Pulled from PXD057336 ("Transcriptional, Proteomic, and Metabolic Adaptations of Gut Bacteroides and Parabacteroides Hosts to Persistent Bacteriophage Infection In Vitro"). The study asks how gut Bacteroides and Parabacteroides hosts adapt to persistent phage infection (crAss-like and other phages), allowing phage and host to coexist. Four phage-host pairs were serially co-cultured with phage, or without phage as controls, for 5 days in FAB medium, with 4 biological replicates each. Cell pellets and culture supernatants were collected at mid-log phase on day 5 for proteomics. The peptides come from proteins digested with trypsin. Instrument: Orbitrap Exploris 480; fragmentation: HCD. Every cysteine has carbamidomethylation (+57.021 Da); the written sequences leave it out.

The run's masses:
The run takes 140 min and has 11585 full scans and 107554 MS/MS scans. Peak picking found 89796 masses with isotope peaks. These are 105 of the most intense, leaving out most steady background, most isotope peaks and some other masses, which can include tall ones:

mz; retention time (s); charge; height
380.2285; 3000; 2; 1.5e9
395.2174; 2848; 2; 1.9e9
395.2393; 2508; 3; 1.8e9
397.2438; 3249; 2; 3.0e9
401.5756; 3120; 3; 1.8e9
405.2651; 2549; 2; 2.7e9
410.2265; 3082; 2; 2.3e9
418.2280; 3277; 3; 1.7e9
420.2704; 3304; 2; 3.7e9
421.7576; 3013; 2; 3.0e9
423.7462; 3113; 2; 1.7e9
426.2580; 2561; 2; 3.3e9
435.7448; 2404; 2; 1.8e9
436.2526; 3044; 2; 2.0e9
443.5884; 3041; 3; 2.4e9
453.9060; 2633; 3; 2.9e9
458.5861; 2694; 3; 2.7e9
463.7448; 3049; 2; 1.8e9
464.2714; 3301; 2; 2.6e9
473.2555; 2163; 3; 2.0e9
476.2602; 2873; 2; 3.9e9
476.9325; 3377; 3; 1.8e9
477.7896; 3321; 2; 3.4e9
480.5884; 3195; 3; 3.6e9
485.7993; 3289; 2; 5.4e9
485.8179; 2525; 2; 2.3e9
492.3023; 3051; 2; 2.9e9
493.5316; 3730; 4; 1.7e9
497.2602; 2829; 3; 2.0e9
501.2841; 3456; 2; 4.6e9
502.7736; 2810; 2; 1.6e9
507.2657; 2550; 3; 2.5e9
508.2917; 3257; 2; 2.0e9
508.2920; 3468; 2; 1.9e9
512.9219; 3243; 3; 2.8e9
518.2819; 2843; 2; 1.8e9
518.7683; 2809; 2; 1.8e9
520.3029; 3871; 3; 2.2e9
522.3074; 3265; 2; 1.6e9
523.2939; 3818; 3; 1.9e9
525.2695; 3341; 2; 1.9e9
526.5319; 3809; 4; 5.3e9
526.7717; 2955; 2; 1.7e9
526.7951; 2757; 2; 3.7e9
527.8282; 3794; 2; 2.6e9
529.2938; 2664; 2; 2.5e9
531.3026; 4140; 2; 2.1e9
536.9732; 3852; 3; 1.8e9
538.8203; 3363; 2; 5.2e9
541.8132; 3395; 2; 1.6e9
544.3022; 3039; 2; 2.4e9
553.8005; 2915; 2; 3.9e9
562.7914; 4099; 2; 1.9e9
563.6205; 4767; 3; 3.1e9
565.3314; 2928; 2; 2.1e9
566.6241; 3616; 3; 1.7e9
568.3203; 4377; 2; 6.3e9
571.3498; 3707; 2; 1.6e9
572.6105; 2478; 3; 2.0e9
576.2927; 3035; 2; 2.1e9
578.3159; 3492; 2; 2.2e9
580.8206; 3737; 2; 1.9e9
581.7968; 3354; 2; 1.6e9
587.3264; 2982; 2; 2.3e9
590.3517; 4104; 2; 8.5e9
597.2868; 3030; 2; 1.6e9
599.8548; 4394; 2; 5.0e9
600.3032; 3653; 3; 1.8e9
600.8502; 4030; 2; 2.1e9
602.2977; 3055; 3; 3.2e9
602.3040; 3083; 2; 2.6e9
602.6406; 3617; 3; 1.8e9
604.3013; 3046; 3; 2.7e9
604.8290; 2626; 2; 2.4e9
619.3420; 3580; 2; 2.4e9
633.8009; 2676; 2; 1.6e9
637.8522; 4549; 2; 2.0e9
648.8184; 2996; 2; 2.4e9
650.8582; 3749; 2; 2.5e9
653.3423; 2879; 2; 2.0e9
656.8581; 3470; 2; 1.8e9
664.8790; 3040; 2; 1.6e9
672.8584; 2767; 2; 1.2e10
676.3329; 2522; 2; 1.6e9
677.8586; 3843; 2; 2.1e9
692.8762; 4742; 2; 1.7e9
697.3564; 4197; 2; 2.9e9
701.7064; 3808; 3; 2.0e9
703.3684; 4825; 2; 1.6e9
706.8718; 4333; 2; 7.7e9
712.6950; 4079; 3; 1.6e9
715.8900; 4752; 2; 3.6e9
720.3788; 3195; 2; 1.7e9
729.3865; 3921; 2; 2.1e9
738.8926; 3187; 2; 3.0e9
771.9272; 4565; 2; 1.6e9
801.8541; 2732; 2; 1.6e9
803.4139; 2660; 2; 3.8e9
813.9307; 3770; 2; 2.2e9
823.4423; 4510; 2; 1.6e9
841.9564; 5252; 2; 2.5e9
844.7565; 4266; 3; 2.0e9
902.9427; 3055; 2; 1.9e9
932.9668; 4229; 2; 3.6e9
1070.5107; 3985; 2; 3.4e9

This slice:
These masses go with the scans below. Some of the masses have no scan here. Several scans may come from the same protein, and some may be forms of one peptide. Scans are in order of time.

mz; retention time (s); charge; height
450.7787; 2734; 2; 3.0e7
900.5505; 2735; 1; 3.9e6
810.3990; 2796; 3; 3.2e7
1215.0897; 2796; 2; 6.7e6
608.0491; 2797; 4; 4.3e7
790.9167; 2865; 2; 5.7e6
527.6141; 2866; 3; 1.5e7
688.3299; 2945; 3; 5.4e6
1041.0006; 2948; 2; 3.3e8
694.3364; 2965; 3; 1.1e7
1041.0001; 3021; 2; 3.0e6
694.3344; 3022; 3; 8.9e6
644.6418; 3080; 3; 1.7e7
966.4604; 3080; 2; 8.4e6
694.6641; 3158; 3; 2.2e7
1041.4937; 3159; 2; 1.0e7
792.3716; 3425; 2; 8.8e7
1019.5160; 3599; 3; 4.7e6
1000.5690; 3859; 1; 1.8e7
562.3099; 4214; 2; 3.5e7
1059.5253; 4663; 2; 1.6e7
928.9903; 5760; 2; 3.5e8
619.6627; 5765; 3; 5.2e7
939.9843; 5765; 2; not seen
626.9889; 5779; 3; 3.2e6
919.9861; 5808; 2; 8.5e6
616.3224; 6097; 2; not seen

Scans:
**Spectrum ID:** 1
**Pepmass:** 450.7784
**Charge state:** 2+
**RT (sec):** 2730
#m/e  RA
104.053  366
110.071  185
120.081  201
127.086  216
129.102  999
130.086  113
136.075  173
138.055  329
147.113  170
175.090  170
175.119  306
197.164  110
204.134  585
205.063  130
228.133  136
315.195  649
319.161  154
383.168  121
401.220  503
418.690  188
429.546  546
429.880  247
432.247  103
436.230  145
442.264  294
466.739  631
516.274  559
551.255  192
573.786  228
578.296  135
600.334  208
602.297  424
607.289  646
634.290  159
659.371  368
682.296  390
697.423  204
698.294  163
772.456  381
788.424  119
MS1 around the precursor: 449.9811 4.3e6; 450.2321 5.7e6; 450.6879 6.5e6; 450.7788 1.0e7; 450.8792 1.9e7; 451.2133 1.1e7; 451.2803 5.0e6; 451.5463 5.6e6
Assignments: 147.113 = y1, 204.134 = y2, 319.161 = y3, 432.247 = y4, 659.371 = y6, 772.456 = y7, 697.423 = b6, 129.102 = y1-H2O, 130.086 = y1-NH3, 442.264 = parent-NH3++
Candidate peptides: {"KLNLLDGK": "99%"}
Source protein: Linear amide C-N hydrolase (DWX27_07070, A0AAQ0LRN0, Bacteroides intestinalis)

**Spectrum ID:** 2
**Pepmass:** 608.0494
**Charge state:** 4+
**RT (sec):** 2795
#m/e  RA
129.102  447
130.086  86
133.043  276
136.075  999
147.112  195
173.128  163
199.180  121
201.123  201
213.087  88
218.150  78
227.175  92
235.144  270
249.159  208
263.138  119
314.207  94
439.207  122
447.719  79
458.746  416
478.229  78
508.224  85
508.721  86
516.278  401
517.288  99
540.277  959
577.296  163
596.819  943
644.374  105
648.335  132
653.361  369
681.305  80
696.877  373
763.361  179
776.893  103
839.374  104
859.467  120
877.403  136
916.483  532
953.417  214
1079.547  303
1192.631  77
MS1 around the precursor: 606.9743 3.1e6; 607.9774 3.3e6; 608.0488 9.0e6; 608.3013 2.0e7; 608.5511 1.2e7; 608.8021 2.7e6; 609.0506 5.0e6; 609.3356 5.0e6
Assignments: 147.112 = y1, 218.150 = y2, 516.278 = y5, 644.374 = y6, 859.467 = y9, 916.483 = y10, 458.746 = y10++, 1079.547 = y11, 540.277 = y11++, 1192.631 = y12, 596.819 = y12++, 653.361 = y13++, 696.877 = y14++, 776.893 = y15++, 478.229 = b4, 577.296 = b5, 648.335 = b6, 763.361 = b7, 877.403 = b8, 439.207 = b8++, 129.102 = y1-H2O, 130.086 = y1-NH3, 201.123 = y2-NH3, 199.180 = int. IL-CO, 227.175 = int. IL, 314.207 = int. SIL, 133.043 = imm(C(cam)), 136.075 = imm(Y)
Candidate peptides: {"YGKEVADNCSILYGGSAKPSNAK": "99%"}
Source protein: Triosephosphate isomerase (tpiA, A0A139LST5, Bacteroides intestinalis)

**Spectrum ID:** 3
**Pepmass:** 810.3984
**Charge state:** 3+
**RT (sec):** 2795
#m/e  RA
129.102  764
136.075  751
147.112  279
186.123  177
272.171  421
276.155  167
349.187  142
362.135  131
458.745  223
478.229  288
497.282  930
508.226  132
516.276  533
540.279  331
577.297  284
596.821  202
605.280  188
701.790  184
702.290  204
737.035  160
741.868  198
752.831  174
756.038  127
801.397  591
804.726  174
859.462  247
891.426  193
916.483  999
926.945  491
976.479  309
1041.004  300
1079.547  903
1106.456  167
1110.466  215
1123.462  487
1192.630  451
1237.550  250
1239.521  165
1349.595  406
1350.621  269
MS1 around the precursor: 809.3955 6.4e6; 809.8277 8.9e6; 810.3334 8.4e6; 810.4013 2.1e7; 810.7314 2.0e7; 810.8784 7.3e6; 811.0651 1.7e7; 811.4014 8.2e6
Same neutral mass as scan 2, in a different charge state and at about the same time. Shared peaks include scan 2's y5, y9, y10, y10++, y11, y11++, y12 and y12++.
Assignments: 147.112 = y1, 516.276 = y5, 859.462 = y9, 916.483 = y10, 458.745 = y10++, 1079.547 = y11, 540.279 = y11++, 1192.630 = y12, 596.821 = y12++, 891.426 = y17++, 926.945 = y18++, 976.479 = y19++, 1041.004 = y20++, 737.035 = y21+++, 756.038 = y22+++, 349.187 = b3, 478.229 = b4, 577.297 = b5, 1237.550 = b11, 129.102 = y1-H2O, 1106.456 = b10-H2O, 804.726 = parent-NH3+++, 186.123 = int. GK, 136.075 = imm(Y)
Candidate peptides: {"YGKEVADNCSILYGGSAKPSNAK": "90%"}
Source protein: Triosephosphate isomerase (tpiA, A0A139LST5, Bacteroides intestinalis)

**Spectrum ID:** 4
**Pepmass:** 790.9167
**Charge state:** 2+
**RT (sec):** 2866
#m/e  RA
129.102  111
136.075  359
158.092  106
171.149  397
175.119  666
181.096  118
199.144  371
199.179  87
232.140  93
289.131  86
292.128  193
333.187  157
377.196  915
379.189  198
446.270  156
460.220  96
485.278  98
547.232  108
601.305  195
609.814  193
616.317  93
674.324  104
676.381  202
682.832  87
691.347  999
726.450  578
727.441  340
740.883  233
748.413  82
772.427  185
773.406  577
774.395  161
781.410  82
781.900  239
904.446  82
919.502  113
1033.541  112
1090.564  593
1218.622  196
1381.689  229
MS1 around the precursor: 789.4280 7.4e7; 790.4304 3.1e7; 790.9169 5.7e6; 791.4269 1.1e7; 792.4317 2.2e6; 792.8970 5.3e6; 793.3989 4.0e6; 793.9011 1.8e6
Assignments: 175.119 = y1, 232.140 = y2, 333.187 = y3, 446.270 = y4, 676.381 = y6, 919.502 = y8, 1033.541 = y9, 1090.564 = y10, 1218.622 = y11, 609.814 = y11++, 1381.689 = y12, 691.347 = y12++, 740.883 = y13++, 199.144 = b2, 904.446 = b8, 158.092 = y1-NH3, 601.305 = y11-NH3++, 682.832 = y12-NH3++, 171.149 = a2, 781.410 = parent-H2O++, 781.900 = parent-NH3++, 292.128 = int. YQ, 136.075 = imm(Y)
Candidate peptides: {"VVYQGNKDMVITGR via the M+1 peak": "99%"}
Source protein: Linear amide C-N hydrolase (DWX27_07070, A0AAQ0LRN0, Bacteroides intestinalis)

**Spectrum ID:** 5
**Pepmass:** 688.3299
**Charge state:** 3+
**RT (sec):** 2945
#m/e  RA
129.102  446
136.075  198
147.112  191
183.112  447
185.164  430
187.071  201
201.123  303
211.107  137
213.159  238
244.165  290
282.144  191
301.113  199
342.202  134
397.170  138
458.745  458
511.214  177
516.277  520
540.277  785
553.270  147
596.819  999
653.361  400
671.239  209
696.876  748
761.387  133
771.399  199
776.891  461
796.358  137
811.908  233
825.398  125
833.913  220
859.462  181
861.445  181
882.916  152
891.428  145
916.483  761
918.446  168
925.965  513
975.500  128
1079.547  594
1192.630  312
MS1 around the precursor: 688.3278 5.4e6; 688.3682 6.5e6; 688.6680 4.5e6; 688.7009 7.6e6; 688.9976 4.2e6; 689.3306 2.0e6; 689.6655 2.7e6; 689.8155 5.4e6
Relative to scan 2, the neutral mass is about 366.20 Da lighter. Recurring here: that scan's y10++, y11, y11++, y12, y12++, y13++, y14++ and y15++. Shifted by that mass: scan 2's b7 to 397.170 (b4 here), b8 to 511.214 (b5 here).
Assignments: 147.112 = y1, 516.277 = y5, 859.462 = y9, 916.483 = y10, 458.745 = y10++, 1079.547 = y11, 540.277 = y11++, 1192.630 = y12, 596.819 = y12++, 653.361 = y13++, 696.876 = y14++, 776.891 = y15++, 833.913 = y16++, 891.428 = y17++, 211.107 = b2, 282.144 = b3, 397.170 = b4, 511.214 = b5, 671.239 = b6, 129.102 = y1-H2O, 201.123 = y2-NH3, 825.398 = y16-NH3++, 882.916 = y17-NH3++, 183.112 = a2, 187.071 = int. AD, 301.113 = int. ADN, 136.075 = imm(Y)
Candidate peptides: {"E[-18.0106]VADNCSILYGGSAKPSNAK": "65%", "EVAD[-18.0106]NCSILYGGSAKPSNAK": "20%"}
Source protein: Triosephosphate isomerase (tpiA, A0A139LST5, Bacteroides intestinalis)

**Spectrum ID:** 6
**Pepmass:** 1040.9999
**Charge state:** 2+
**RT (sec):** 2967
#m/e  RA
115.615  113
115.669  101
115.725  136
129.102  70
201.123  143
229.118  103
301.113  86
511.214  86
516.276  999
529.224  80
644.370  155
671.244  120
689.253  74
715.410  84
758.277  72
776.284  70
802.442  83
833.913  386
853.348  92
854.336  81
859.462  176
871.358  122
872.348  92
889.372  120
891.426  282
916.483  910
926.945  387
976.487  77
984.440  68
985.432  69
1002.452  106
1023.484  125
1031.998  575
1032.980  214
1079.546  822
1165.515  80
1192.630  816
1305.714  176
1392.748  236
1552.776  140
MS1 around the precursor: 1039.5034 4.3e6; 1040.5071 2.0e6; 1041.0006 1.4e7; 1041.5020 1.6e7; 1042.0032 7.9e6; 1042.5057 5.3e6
Relative to scan 2, this peptide measures about 348.18 Da lighter. Shared peaks include scan 2's y5, y6, y9, y10, y11 and y12. Moved by the same mass: that scan's b5 to 229.118 (b2 here), b8 to 529.224 (b5 here).
Assignments: 516.276 = y5, 644.370 = y6, 715.410 = y7, 802.442 = y8, 859.462 = y9, 916.483 = y10, 1079.546 = y11, 1192.630 = y12, 1305.714 = y13, 1392.748 = y14, 1552.776 = y15, 833.913 = y16++, 891.426 = y17++, 926.945 = y18++, 976.487 = y19++, 229.118 = b2, 529.224 = b5, 689.253 = b6, 776.284 = b7, 889.372 = b8, 1002.452 = b9, 1165.515 = b10, 129.102 = y1-H2O, 511.214 = b5-H2O, 671.244 = b6-H2O, 758.277 = b7-H2O, 871.358 = b8-H2O, 872.348 = b8-NH3, 984.440 = b9-H2O, 985.432 = b9-NH3, 201.123 = a2, 1031.998 = parent-H2O++, 301.113 = int. ADN
Candidate peptides: {"EVADNCSILYGGSAKPSNAK": "99%"}
Source protein: Triosephosphate isomerase (tpiA, A0A139LST5, Bacteroides intestinalis)

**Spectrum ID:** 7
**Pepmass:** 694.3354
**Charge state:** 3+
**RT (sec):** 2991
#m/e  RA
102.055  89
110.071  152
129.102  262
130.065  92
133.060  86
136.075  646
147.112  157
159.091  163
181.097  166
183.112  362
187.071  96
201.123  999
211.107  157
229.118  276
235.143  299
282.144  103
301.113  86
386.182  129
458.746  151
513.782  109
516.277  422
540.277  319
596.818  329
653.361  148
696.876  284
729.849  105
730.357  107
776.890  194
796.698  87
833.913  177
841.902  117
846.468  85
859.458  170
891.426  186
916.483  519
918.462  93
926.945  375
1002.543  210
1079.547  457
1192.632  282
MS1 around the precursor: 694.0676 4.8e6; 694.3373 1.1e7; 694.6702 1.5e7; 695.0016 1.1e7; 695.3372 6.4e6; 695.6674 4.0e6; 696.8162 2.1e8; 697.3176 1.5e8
The same neutral mass as scan 6, at another charge and at about the same time. Shared peaks include that scan's y5, y9, y10, y11, y12, y16++, y17++ and y18++.
Assignments: 147.112 = y1, 516.277 = y5, 859.458 = y9, 916.483 = y10, 458.746 = y10++, 1079.547 = y11, 540.277 = y11++, 1192.632 = y12, 596.818 = y12++, 653.361 = y13++, 696.876 = y14++, 776.890 = y15++, 833.913 = y16++, 891.426 = y17++, 926.945 = y18++, 229.118 = b2, 129.102 = y1-H2O, 211.107 = b2-H2O, 282.144 = b3-H2O, 102.055 = a1, 201.123 = a2, 187.071 = int. AD, 301.113 = int. ADN, 136.075 = imm(Y)
Candidate peptides: {"EVADNCSILYGGSAKPSNAK": "99%"}
Source protein: Triosephosphate isomerase (tpiA, A0A139LST5, Bacteroides intestinalis)

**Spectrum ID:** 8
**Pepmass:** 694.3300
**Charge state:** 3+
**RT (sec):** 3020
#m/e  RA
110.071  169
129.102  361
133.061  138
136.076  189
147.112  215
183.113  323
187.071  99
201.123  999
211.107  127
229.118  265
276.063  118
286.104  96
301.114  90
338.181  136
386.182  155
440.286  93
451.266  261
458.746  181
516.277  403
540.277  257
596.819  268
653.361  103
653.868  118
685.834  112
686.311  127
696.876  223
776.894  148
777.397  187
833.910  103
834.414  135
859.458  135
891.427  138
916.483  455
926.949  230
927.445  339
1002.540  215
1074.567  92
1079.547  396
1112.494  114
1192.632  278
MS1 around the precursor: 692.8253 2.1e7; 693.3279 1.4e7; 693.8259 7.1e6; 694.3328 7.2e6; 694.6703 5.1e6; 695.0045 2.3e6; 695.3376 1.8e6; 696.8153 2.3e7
Same precursor as scan 7 and at about the same time. Shared peaks include that scan's y12, y12++, y13++, y14++, y15++, y16++, y17++ and y18++.
Assignments: 147.112 = y1, 516.277 = y5, 859.458 = y9, 916.483 = y10, 458.746 = y10++, 1079.547 = y11, 540.277 = y11++, 1192.632 = y12, 596.819 = y12++, 653.361 = y13++, 696.876 = y14++, 776.894 = y15++, 833.910 = y16++, 891.427 = y17++, 926.949 = y18++, 229.118 = b2, 129.102 = y1-H2O, 211.107 = b2-H2O, 201.123 = a2, 187.071 = int. AD, 301.114 = int. ADN, 136.076 = imm(Y), 653.868 = y13++ isotope, 777.397 = y15++ isotope, 834.414 = y16++ isotope, 927.445 = y18++ isotope
Candidate peptides: {"EVADNCSILYGGSAKPSNAK": "90%"}
Source protein: Triosephosphate isomerase (tpiA, A0A139LST5, Bacteroides intestinalis)

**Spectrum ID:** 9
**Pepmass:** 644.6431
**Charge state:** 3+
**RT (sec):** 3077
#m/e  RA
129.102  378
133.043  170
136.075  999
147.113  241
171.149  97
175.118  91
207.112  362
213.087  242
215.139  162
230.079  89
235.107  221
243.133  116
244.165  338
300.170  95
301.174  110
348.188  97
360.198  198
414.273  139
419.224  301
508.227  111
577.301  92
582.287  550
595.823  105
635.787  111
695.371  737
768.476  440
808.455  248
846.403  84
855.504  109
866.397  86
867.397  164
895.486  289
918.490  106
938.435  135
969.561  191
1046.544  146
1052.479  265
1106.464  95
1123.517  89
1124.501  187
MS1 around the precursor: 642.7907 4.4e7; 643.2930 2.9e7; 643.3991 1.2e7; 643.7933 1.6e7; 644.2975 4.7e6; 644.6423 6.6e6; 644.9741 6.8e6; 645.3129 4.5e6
Compared with scan 2, this peptide measures about 497.26 Da lighter. The peaks in common include that scan's b5 and y1. Moved by the same mass, divided by the ion's charge: that scan's y10 to 419.224 (y5 here), y11 to 582.287 (y6 here), y12 to 695.371 (y7 here), y12++ to 348.188 (y7++ here).
Assignments: 147.113 = y1, 419.224 = y5, 582.287 = y6, 695.371 = y7, 348.188 = y7++, 808.455 = y8, 895.486 = y9, 577.301 = b5, 129.102 = y1-H2O, 1106.464 = b10-H2O, 133.043 = imm(C(cam)), 136.075 = imm(Y)
Candidate peptides: {"YGKEVADNCSILYGGSAK": "90%"}
Source protein: Triosephosphate isomerase (tpiA, A0A139LST5, Bacteroides intestinalis)

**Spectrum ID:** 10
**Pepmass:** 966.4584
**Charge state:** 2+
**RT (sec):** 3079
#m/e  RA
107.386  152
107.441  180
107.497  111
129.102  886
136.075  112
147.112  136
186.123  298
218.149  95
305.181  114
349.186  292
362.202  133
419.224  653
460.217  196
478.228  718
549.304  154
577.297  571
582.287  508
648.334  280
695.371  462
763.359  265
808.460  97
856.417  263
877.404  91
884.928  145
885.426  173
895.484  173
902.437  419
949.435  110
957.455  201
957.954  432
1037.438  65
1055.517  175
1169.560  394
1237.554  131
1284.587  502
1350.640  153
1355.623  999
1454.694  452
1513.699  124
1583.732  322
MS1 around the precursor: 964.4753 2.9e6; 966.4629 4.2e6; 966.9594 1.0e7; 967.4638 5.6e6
Same neutral mass as scan 9, at another charge and at about the same time. Shared peaks include scan 9's b5, y1, y5, y6, y7, y8 and y9.
Assignments: 147.112 = y1, 218.149 = y2, 305.181 = y3, 362.202 = y4, 419.224 = y5, 582.287 = y6, 695.371 = y7, 808.460 = y8, 895.484 = y9, 1055.517 = y10, 1169.560 = y11, 1284.587 = y12, 1355.623 = y13, 1454.694 = y14, 1583.732 = y15, 856.417 = y16++, 884.928 = y17++, 349.186 = b3, 478.228 = b4, 577.297 = b5, 648.334 = b6, 763.359 = b7, 877.404 = b8, 1037.438 = b9, 1237.554 = b11, 1350.640 = b12, 1513.699 = b13, 129.102 = y1-H2O, 460.217 = b4-H2O, 549.304 = a5, 957.455 = parent-H2O++, 957.954 = parent-NH3++, 186.123 = int. GK, 136.075 = imm(Y), 885.426 = y17++ isotope
Candidate peptides: {"YGKEVADNCSILYGGSAK": "99%"}
Source protein: Triosephosphate isomerase (tpiA, A0A139LST5, Bacteroides intestinalis)

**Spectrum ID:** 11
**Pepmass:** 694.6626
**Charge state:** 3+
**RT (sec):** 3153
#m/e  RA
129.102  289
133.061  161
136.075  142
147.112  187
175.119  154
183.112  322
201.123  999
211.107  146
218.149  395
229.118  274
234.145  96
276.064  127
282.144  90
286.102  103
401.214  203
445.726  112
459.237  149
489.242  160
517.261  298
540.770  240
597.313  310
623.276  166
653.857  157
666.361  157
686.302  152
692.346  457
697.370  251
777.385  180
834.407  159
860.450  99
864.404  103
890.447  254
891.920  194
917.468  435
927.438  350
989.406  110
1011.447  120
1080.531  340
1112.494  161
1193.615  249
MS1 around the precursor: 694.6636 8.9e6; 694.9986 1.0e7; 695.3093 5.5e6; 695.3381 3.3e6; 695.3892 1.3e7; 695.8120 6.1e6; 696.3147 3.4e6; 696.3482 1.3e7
Compared with scan 6, the neutral mass is about 0.98 Da heavier. Shared peaks include scan 6's b2. Moved by the same mass: scan 6's y5 to 517.261, y9 to 860.450, y10 to 917.468, y11 to 1080.531, y12 to 1193.615.
Assignments: 147.112 = y1, 218.149 = y2, 517.261 = y5, 860.450 = y9, 917.468 = y10, 459.237 = y10++, 1080.531 = y11, 540.770 = y11++, 1193.615 = y12, 597.313 = y12++, 653.857 = y13++, 697.370 = y14++, 777.385 = y15++, 834.407 = y16++, 891.920 = y17++, 927.438 = y18++, 229.118 = b2, 129.102 = y1-H2O, 211.107 = b2-H2O, 282.144 = b3-H2O, 201.123 = a2, 136.075 = imm(Y)
Candidate peptides: {"EVADNCSILYGGSAKPSN[+0.9840]AK": "98%"}
Source protein: Triosephosphate isomerase (tpiA, A0A139LST5, Bacteroides intestinalis)

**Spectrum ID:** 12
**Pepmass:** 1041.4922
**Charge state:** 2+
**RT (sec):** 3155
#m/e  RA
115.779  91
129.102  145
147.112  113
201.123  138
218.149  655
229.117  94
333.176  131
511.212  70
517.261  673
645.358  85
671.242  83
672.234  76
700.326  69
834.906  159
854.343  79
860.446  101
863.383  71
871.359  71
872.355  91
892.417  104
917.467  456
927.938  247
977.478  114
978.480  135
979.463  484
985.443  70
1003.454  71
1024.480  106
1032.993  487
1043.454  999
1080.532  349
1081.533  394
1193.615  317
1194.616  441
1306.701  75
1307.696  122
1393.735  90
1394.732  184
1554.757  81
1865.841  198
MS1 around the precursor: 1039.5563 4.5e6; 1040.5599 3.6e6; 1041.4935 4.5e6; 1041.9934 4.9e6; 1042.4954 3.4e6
The same neutral mass as scan 11, at another charge and at about the same time. Shared peaks include that scan's b2, y1, y2, y5, y9, y10, y11 and y12.
Assignments: 147.112 = y1, 218.149 = y2, 333.176 = y3, 517.261 = y5, 645.358 = y6, 860.446 = y9, 917.467 = y10, 1080.532 = y11, 1193.615 = y12, 1306.701 = y13, 1393.735 = y14, 229.117 = b2, 129.102 = y1-H2O, 511.212 = b5-H2O, 671.242 = b6-H2O, 672.234 = b6-NH3, 871.359 = b8-H2O, 201.123 = a2, 1081.533 = y11 isotope, 1194.616 = y12 isotope
Candidate peptides: {"EVADNCSILYGGSAKPSN[+0.9840]AK": "99%"}
Source protein: Triosephosphate isomerase (tpiA, A0A139LST5, Bacteroides intestinalis)

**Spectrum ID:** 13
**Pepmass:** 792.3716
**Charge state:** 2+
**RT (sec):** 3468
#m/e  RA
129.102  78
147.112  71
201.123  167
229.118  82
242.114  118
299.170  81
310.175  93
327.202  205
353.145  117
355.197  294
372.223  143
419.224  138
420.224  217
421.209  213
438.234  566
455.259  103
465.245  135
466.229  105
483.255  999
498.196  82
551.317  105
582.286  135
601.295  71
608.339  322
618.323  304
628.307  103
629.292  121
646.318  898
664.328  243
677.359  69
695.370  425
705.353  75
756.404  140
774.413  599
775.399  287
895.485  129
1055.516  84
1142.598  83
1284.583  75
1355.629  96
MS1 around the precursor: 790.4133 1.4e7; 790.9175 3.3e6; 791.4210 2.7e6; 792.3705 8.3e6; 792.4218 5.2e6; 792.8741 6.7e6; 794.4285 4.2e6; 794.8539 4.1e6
Relative to scan 10, this peptide measures about 348.17 Da lighter. Recurring here: that scan's y1, y5, y6, y7, y9, y10, y12 and y13. Moved by the same mass: scan 10's b5 to 229.118 (b2 here).
Assignments: 147.112 = y1, 419.224 = y5, 582.286 = y6, 695.370 = y7, 895.485 = y9, 1055.516 = y10, 1284.583 = y12, 1355.629 = y13, 229.118 = b2, 129.102 = y1-H2O, 677.359 = y7-H2O, 201.123 = a2
Candidate peptides: {"EVADNCSILYGGSAK": "99%"}
Source protein: Triosephosphate isomerase (tpiA, A0A139LST5, Bacteroides intestinalis)

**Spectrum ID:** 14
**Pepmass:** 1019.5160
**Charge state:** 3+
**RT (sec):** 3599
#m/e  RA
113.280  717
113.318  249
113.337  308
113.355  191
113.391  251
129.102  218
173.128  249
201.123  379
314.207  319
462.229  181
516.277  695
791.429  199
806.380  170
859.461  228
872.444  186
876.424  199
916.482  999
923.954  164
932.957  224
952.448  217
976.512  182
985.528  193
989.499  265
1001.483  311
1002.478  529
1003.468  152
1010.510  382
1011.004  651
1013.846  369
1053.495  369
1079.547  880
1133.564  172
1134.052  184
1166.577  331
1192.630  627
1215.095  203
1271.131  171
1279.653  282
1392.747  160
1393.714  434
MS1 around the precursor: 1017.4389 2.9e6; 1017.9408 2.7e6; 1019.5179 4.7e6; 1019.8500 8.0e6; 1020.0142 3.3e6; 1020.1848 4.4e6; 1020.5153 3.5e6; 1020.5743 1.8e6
Assignments: no assignments
Candidate peptides: not identified

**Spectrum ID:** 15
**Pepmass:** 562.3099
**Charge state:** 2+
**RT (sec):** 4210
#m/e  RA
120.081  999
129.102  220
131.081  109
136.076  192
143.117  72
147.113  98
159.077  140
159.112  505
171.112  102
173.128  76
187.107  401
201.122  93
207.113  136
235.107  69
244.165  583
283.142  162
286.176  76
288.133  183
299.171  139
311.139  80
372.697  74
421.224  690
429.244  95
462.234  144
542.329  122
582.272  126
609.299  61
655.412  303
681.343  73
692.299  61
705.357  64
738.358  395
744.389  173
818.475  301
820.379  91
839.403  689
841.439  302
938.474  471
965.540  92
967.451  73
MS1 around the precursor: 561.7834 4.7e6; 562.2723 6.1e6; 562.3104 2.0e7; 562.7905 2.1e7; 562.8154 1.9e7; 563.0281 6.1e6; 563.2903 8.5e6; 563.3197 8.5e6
Assignments: 147.113 = y1, 244.165 = y2, 542.329 = y5, 655.412 = y6, 818.475 = y7, 965.540 = y8, 159.077 = b2, 129.102 = y1-H2O, 288.133 = b3-H2O, 131.081 = a2, 299.171 = int. INA, 462.234 = int. YINA, 120.081 = imm(F), 136.076 = imm(Y)
Candidate peptides: {"ASFYINAIPK": "99%"}
Source protein: Linear amide C-N hydrolase (DWX27_07070, A0AAQ0LRN0, Bacteroides intestinalis)
Another precursor seems to contribute: SVVTGVEMFR (2+, m/z 562.79): 187.107 = b2, 286.176 = b3, 582.272 = y4, 738.358 = y6, 839.403 = y7, 938.474 = y8

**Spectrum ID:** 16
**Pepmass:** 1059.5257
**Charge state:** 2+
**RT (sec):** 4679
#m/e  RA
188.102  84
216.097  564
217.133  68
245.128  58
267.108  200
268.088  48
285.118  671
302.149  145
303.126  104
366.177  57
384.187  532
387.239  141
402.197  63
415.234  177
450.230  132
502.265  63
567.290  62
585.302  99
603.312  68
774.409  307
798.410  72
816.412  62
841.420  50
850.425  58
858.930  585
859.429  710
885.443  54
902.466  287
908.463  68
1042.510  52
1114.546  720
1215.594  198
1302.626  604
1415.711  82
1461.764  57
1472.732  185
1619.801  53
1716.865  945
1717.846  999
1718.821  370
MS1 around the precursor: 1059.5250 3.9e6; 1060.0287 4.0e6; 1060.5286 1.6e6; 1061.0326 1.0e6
Assignments: 450.230 = y4, 774.409 = y7, 902.466 = y8, 1114.546 = y10, 1215.594 = y11, 1302.626 = y12, 1415.711 = y13, 1472.732 = y14, 1619.801 = y15, 1716.865 = y16, 858.930 = y16++, 908.463 = y17++, 216.097 = b2, 303.126 = b3, 402.197 = b4, 285.118 = b3-H2O, 384.187 = b4-H2O, 798.410 = b8-H2O, 885.443 = b9-H2O, 188.102 = a2, 217.133 = int. PF-CO, 245.128 = int. PF, 302.149 = int. PFG, 415.234 = int. PFGI, 502.265 = int. PFGIS, 603.312 = int. PFGIST, 859.429 = y16++ isotope
Candidate peptides: {"NTSVPFGISTPDQPNISSTR": "99%"}
Source protein: Linear amide C-N hydrolase (DWX27_07070, A0AAQ0LRN0, Bacteroides intestinalis)

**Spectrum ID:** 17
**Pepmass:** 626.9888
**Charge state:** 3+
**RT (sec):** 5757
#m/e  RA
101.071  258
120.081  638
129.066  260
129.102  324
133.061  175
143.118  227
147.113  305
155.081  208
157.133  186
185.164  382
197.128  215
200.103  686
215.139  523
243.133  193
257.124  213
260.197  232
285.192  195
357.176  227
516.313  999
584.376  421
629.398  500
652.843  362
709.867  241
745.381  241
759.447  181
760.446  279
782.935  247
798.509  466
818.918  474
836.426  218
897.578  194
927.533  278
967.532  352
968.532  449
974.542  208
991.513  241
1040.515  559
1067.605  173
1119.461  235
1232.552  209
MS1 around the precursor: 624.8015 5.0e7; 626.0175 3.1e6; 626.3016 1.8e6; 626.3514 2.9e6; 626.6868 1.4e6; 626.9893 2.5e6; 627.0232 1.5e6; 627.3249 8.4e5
Assignments: 147.113 = y1, 260.197 = y2, 516.313 = y6, 629.398 = y7, 652.843 = y14++, 709.867 = y15++, 745.381 = y16++, 818.918 = y17++, 243.133 = b2, 129.102 = y1-H2O, 1119.461 = b11-H2O, 1232.552 = b12-H2O, 215.139 = a2, 200.103 = int. GAA, 257.124 = int. GGAA, 120.081 = imm(F)
Candidate peptides: {"ELFANPDVDGGLIGGAALK with a sodium ion in place of a proton (+21.982 Da) (unlocalised)": "40%"}
Source protein: Triosephosphate isomerase (tpiA, A0A139LST5, Bacteroides intestinalis), if the peptide is right

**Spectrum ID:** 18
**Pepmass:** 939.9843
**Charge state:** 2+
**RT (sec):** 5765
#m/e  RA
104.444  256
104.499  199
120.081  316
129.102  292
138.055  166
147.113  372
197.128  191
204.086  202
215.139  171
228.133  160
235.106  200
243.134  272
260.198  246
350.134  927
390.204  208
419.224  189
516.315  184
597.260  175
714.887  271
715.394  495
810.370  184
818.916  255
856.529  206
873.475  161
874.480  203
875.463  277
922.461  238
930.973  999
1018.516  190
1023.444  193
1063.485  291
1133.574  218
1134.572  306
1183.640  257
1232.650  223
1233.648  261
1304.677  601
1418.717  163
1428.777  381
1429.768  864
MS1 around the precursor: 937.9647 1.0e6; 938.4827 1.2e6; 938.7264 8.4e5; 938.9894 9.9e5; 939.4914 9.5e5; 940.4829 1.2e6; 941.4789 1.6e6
Assignments: 147.113 = y1, 260.198 = y2, 516.315 = y6, 856.529 = y10, 1304.677 = y14, 1418.717 = y15, 818.916 = y17++, 875.463 = y18++, 243.134 = b2, 390.204 = b3, 1023.444 = b9, 129.102 = y1-H2O, 215.139 = a2, 930.973 = parent-H2O++, 228.133 = int. GGL, 120.081 = imm(F)
Candidate peptides: {"ELFANPDVDGGLIGGAALK and a sodium ion in place of a proton (+21.982 Da), position not fixed by the fragments": "90%"}
Source protein: Triosephosphate isomerase (tpiA, A0A139LST5, Bacteroides intestinalis)

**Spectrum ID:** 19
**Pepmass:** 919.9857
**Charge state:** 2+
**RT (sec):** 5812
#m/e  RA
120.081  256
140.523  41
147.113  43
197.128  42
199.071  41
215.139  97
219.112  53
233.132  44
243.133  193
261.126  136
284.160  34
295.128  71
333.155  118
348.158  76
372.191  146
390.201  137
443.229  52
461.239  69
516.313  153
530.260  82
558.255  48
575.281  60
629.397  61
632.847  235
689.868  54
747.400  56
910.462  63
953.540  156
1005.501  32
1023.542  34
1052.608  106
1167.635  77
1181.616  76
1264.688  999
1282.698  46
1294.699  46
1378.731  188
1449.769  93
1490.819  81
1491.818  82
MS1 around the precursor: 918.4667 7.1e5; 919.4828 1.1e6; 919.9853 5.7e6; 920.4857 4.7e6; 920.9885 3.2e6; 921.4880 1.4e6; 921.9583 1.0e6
Relative to scan 18, the neutral mass is about 40.00 Da lighter. Recurring here: that scan's b2, b3, y1 and y6. Shifted by that mass: scan 18's y14 to 1264.688, y15 to 1378.731.
Assignments: 147.113 = y1, 516.313 = y6, 629.397 = y7, 953.540 = y11, 1052.608 = y12, 1167.635 = y13, 1264.688 = y14, 632.847 = y14++, 1378.731 = y15, 689.868 = y15++, 1449.769 = y16, 243.133 = b2, 390.201 = b3, 461.239 = b4, 575.281 = b5, 372.191 = b3-H2O, 443.229 = b4-H2O, 558.255 = b5-NH3, 215.139 = a2, 219.112 = int. FA, 333.155 = int. FAN, 120.081 = imm(F)
Candidate peptides: {"ELFANPDVD[-18.0106]GGLIGGAALK": "85%"}
Source protein: Triosephosphate isomerase (tpiA, A0A139LST5, Bacteroides intestinalis)

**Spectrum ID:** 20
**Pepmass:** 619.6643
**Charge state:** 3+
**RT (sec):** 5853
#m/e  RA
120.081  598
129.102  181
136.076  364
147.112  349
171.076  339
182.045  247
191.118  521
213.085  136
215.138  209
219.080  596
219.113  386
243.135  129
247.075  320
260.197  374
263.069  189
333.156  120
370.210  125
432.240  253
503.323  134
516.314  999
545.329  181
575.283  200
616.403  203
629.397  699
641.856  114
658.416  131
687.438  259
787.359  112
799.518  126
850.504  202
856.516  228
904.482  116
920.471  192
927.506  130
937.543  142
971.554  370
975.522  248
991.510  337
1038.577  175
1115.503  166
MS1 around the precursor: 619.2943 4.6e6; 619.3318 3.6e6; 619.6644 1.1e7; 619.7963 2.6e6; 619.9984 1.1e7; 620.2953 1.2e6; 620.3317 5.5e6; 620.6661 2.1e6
Relative to scan 19, this peptide measures about 18.01 Da heavier. Shared peaks include that scan's b2, b5, y1, y6 and y7. Moved by the same mass, divided by the ion's charge: scan 19's y11 to 971.554, y14++ to 641.856.
Assignments: 147.112 = y1, 260.197 = y2, 516.314 = y6, 629.397 = y7, 856.516 = y10, 971.554 = y11, 641.856 = y14++, 243.135 = b2, 575.283 = b5, 787.359 = b7, 1115.503 = b11, 129.102 = y1-H2O, 215.138 = a2, 191.118 = int. FA-CO, 213.085 = int. PD, 219.113 = int. FA, 333.156 = int. FAN, 120.081 = imm(F)
Candidate peptides: {"ELFANPDVDGGLIGGAALK": "99%"}
Source protein: Triosephosphate isomerase (tpiA, A0A139LST5, Bacteroides intestinalis)
Another precursor seems to contribute: DMADM[+15.9949]LLGDIK (2+, m/z 619.29): 247.075 = b2, 545.329 = y5, 658.416 = y6, 920.471 = y8, 991.510 = y9

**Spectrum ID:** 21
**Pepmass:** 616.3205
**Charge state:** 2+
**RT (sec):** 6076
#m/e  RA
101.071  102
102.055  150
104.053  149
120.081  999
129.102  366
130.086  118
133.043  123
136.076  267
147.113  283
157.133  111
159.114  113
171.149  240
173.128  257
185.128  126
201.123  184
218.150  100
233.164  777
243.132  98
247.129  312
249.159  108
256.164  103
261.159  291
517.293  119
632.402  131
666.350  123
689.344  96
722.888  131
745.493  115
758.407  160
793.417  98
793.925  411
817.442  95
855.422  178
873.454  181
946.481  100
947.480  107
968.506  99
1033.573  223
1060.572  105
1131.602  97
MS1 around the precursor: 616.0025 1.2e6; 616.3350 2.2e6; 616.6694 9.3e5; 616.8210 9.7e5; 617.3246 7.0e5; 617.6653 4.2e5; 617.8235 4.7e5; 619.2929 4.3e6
Assignments: no assignments
Candidate peptides: none found

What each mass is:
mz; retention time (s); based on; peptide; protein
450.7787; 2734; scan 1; KLNLLDGK; Linear amide C-N hydrolase (A0AAQ0LRN0)
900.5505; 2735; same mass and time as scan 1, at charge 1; KLNLLDGK; Linear amide C-N hydrolase (A0AAQ0LRN0)
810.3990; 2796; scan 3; YGKEVADNCSILYGGSAKPSNAK; tpiA
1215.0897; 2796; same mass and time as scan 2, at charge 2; YGKEVADNCSILYGGSAKPSNAK; tpiA
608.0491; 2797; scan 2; YGKEVADNCSILYGGSAKPSNAK; tpiA
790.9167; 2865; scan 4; VVYQGNKDMVITGR via the M+1 peak; Linear amide C-N hydrolase (A0AAQ0LRN0)
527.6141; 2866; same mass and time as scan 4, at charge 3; VVYQGNKDMVITGR via the M+1 peak; Linear amide C-N hydrolase (A0AAQ0LRN0)
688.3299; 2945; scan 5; E[-18.0106]VADNCSILYGGSAKPSNAK (site uncertain); tpiA
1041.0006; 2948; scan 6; EVADNCSILYGGSAKPSNAK; tpiA
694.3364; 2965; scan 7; EVADNCSILYGGSAKPSNAK; tpiA
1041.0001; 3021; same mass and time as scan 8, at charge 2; EVADNCSILYGGSAKPSNAK; tpiA
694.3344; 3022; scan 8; EVADNCSILYGGSAKPSNAK; tpiA
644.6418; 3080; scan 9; YGKEVADNCSILYGGSAK; tpiA
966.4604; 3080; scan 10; YGKEVADNCSILYGGSAK; tpiA
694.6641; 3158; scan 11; EVADNCSILYGGSAKPSN[+0.9840]AK; tpiA
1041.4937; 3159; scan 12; EVADNCSILYGGSAKPSN[+0.9840]AK; tpiA
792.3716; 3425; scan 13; EVADNCSILYGGSAK; tpiA
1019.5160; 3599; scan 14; not assigned; -
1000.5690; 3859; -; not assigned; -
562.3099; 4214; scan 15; ASFYINAIPK; Linear amide C-N hydrolase (A0AAQ0LRN0)
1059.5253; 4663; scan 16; NTSVPFGISTPDQPNISSTR; Linear amide C-N hydrolase (A0AAQ0LRN0)
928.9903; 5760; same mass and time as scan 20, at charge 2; ELFANPDVDGGLIGGAALK; tpiA
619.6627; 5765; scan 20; ELFANPDVDGGLIGGAALK; tpiA
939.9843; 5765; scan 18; ELFANPDVDGGLIGGAALK with a sodium ion in place of a proton (+21.982 Da) (unlocalised); tpiA
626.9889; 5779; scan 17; ELFANPDVDGGLIGGAALK with a sodium ion in place of a proton (+21.982 Da) (unlocalised) (only a guess); tpiA, if the peptide is right
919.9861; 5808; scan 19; ELFANPDVD[-18.0106]GGLIGGAALK; tpiA
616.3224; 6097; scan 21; not assigned; -

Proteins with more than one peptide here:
- Scans 1, 4, 15 and 16: 4 peptides of Linear amide C-N hydrolase (DWX27_07070, A0AAQ0LRN0, Bacteroides intestinalis). These scans cover residues 22-35, 228-237, 254-273 and 313-320 of its 342 residues.
- Scans 2, 3, 5, 6, 7, 8, 9, 10, 11, 12, 13, 18, 19 and 20: 5 peptides of Triosephosphate isomerase (tpiA, A0A139LST5, Bacteroides intestinalis). These scans cover residues 198-239 of its 251 residues. Scan 17 may belong here too.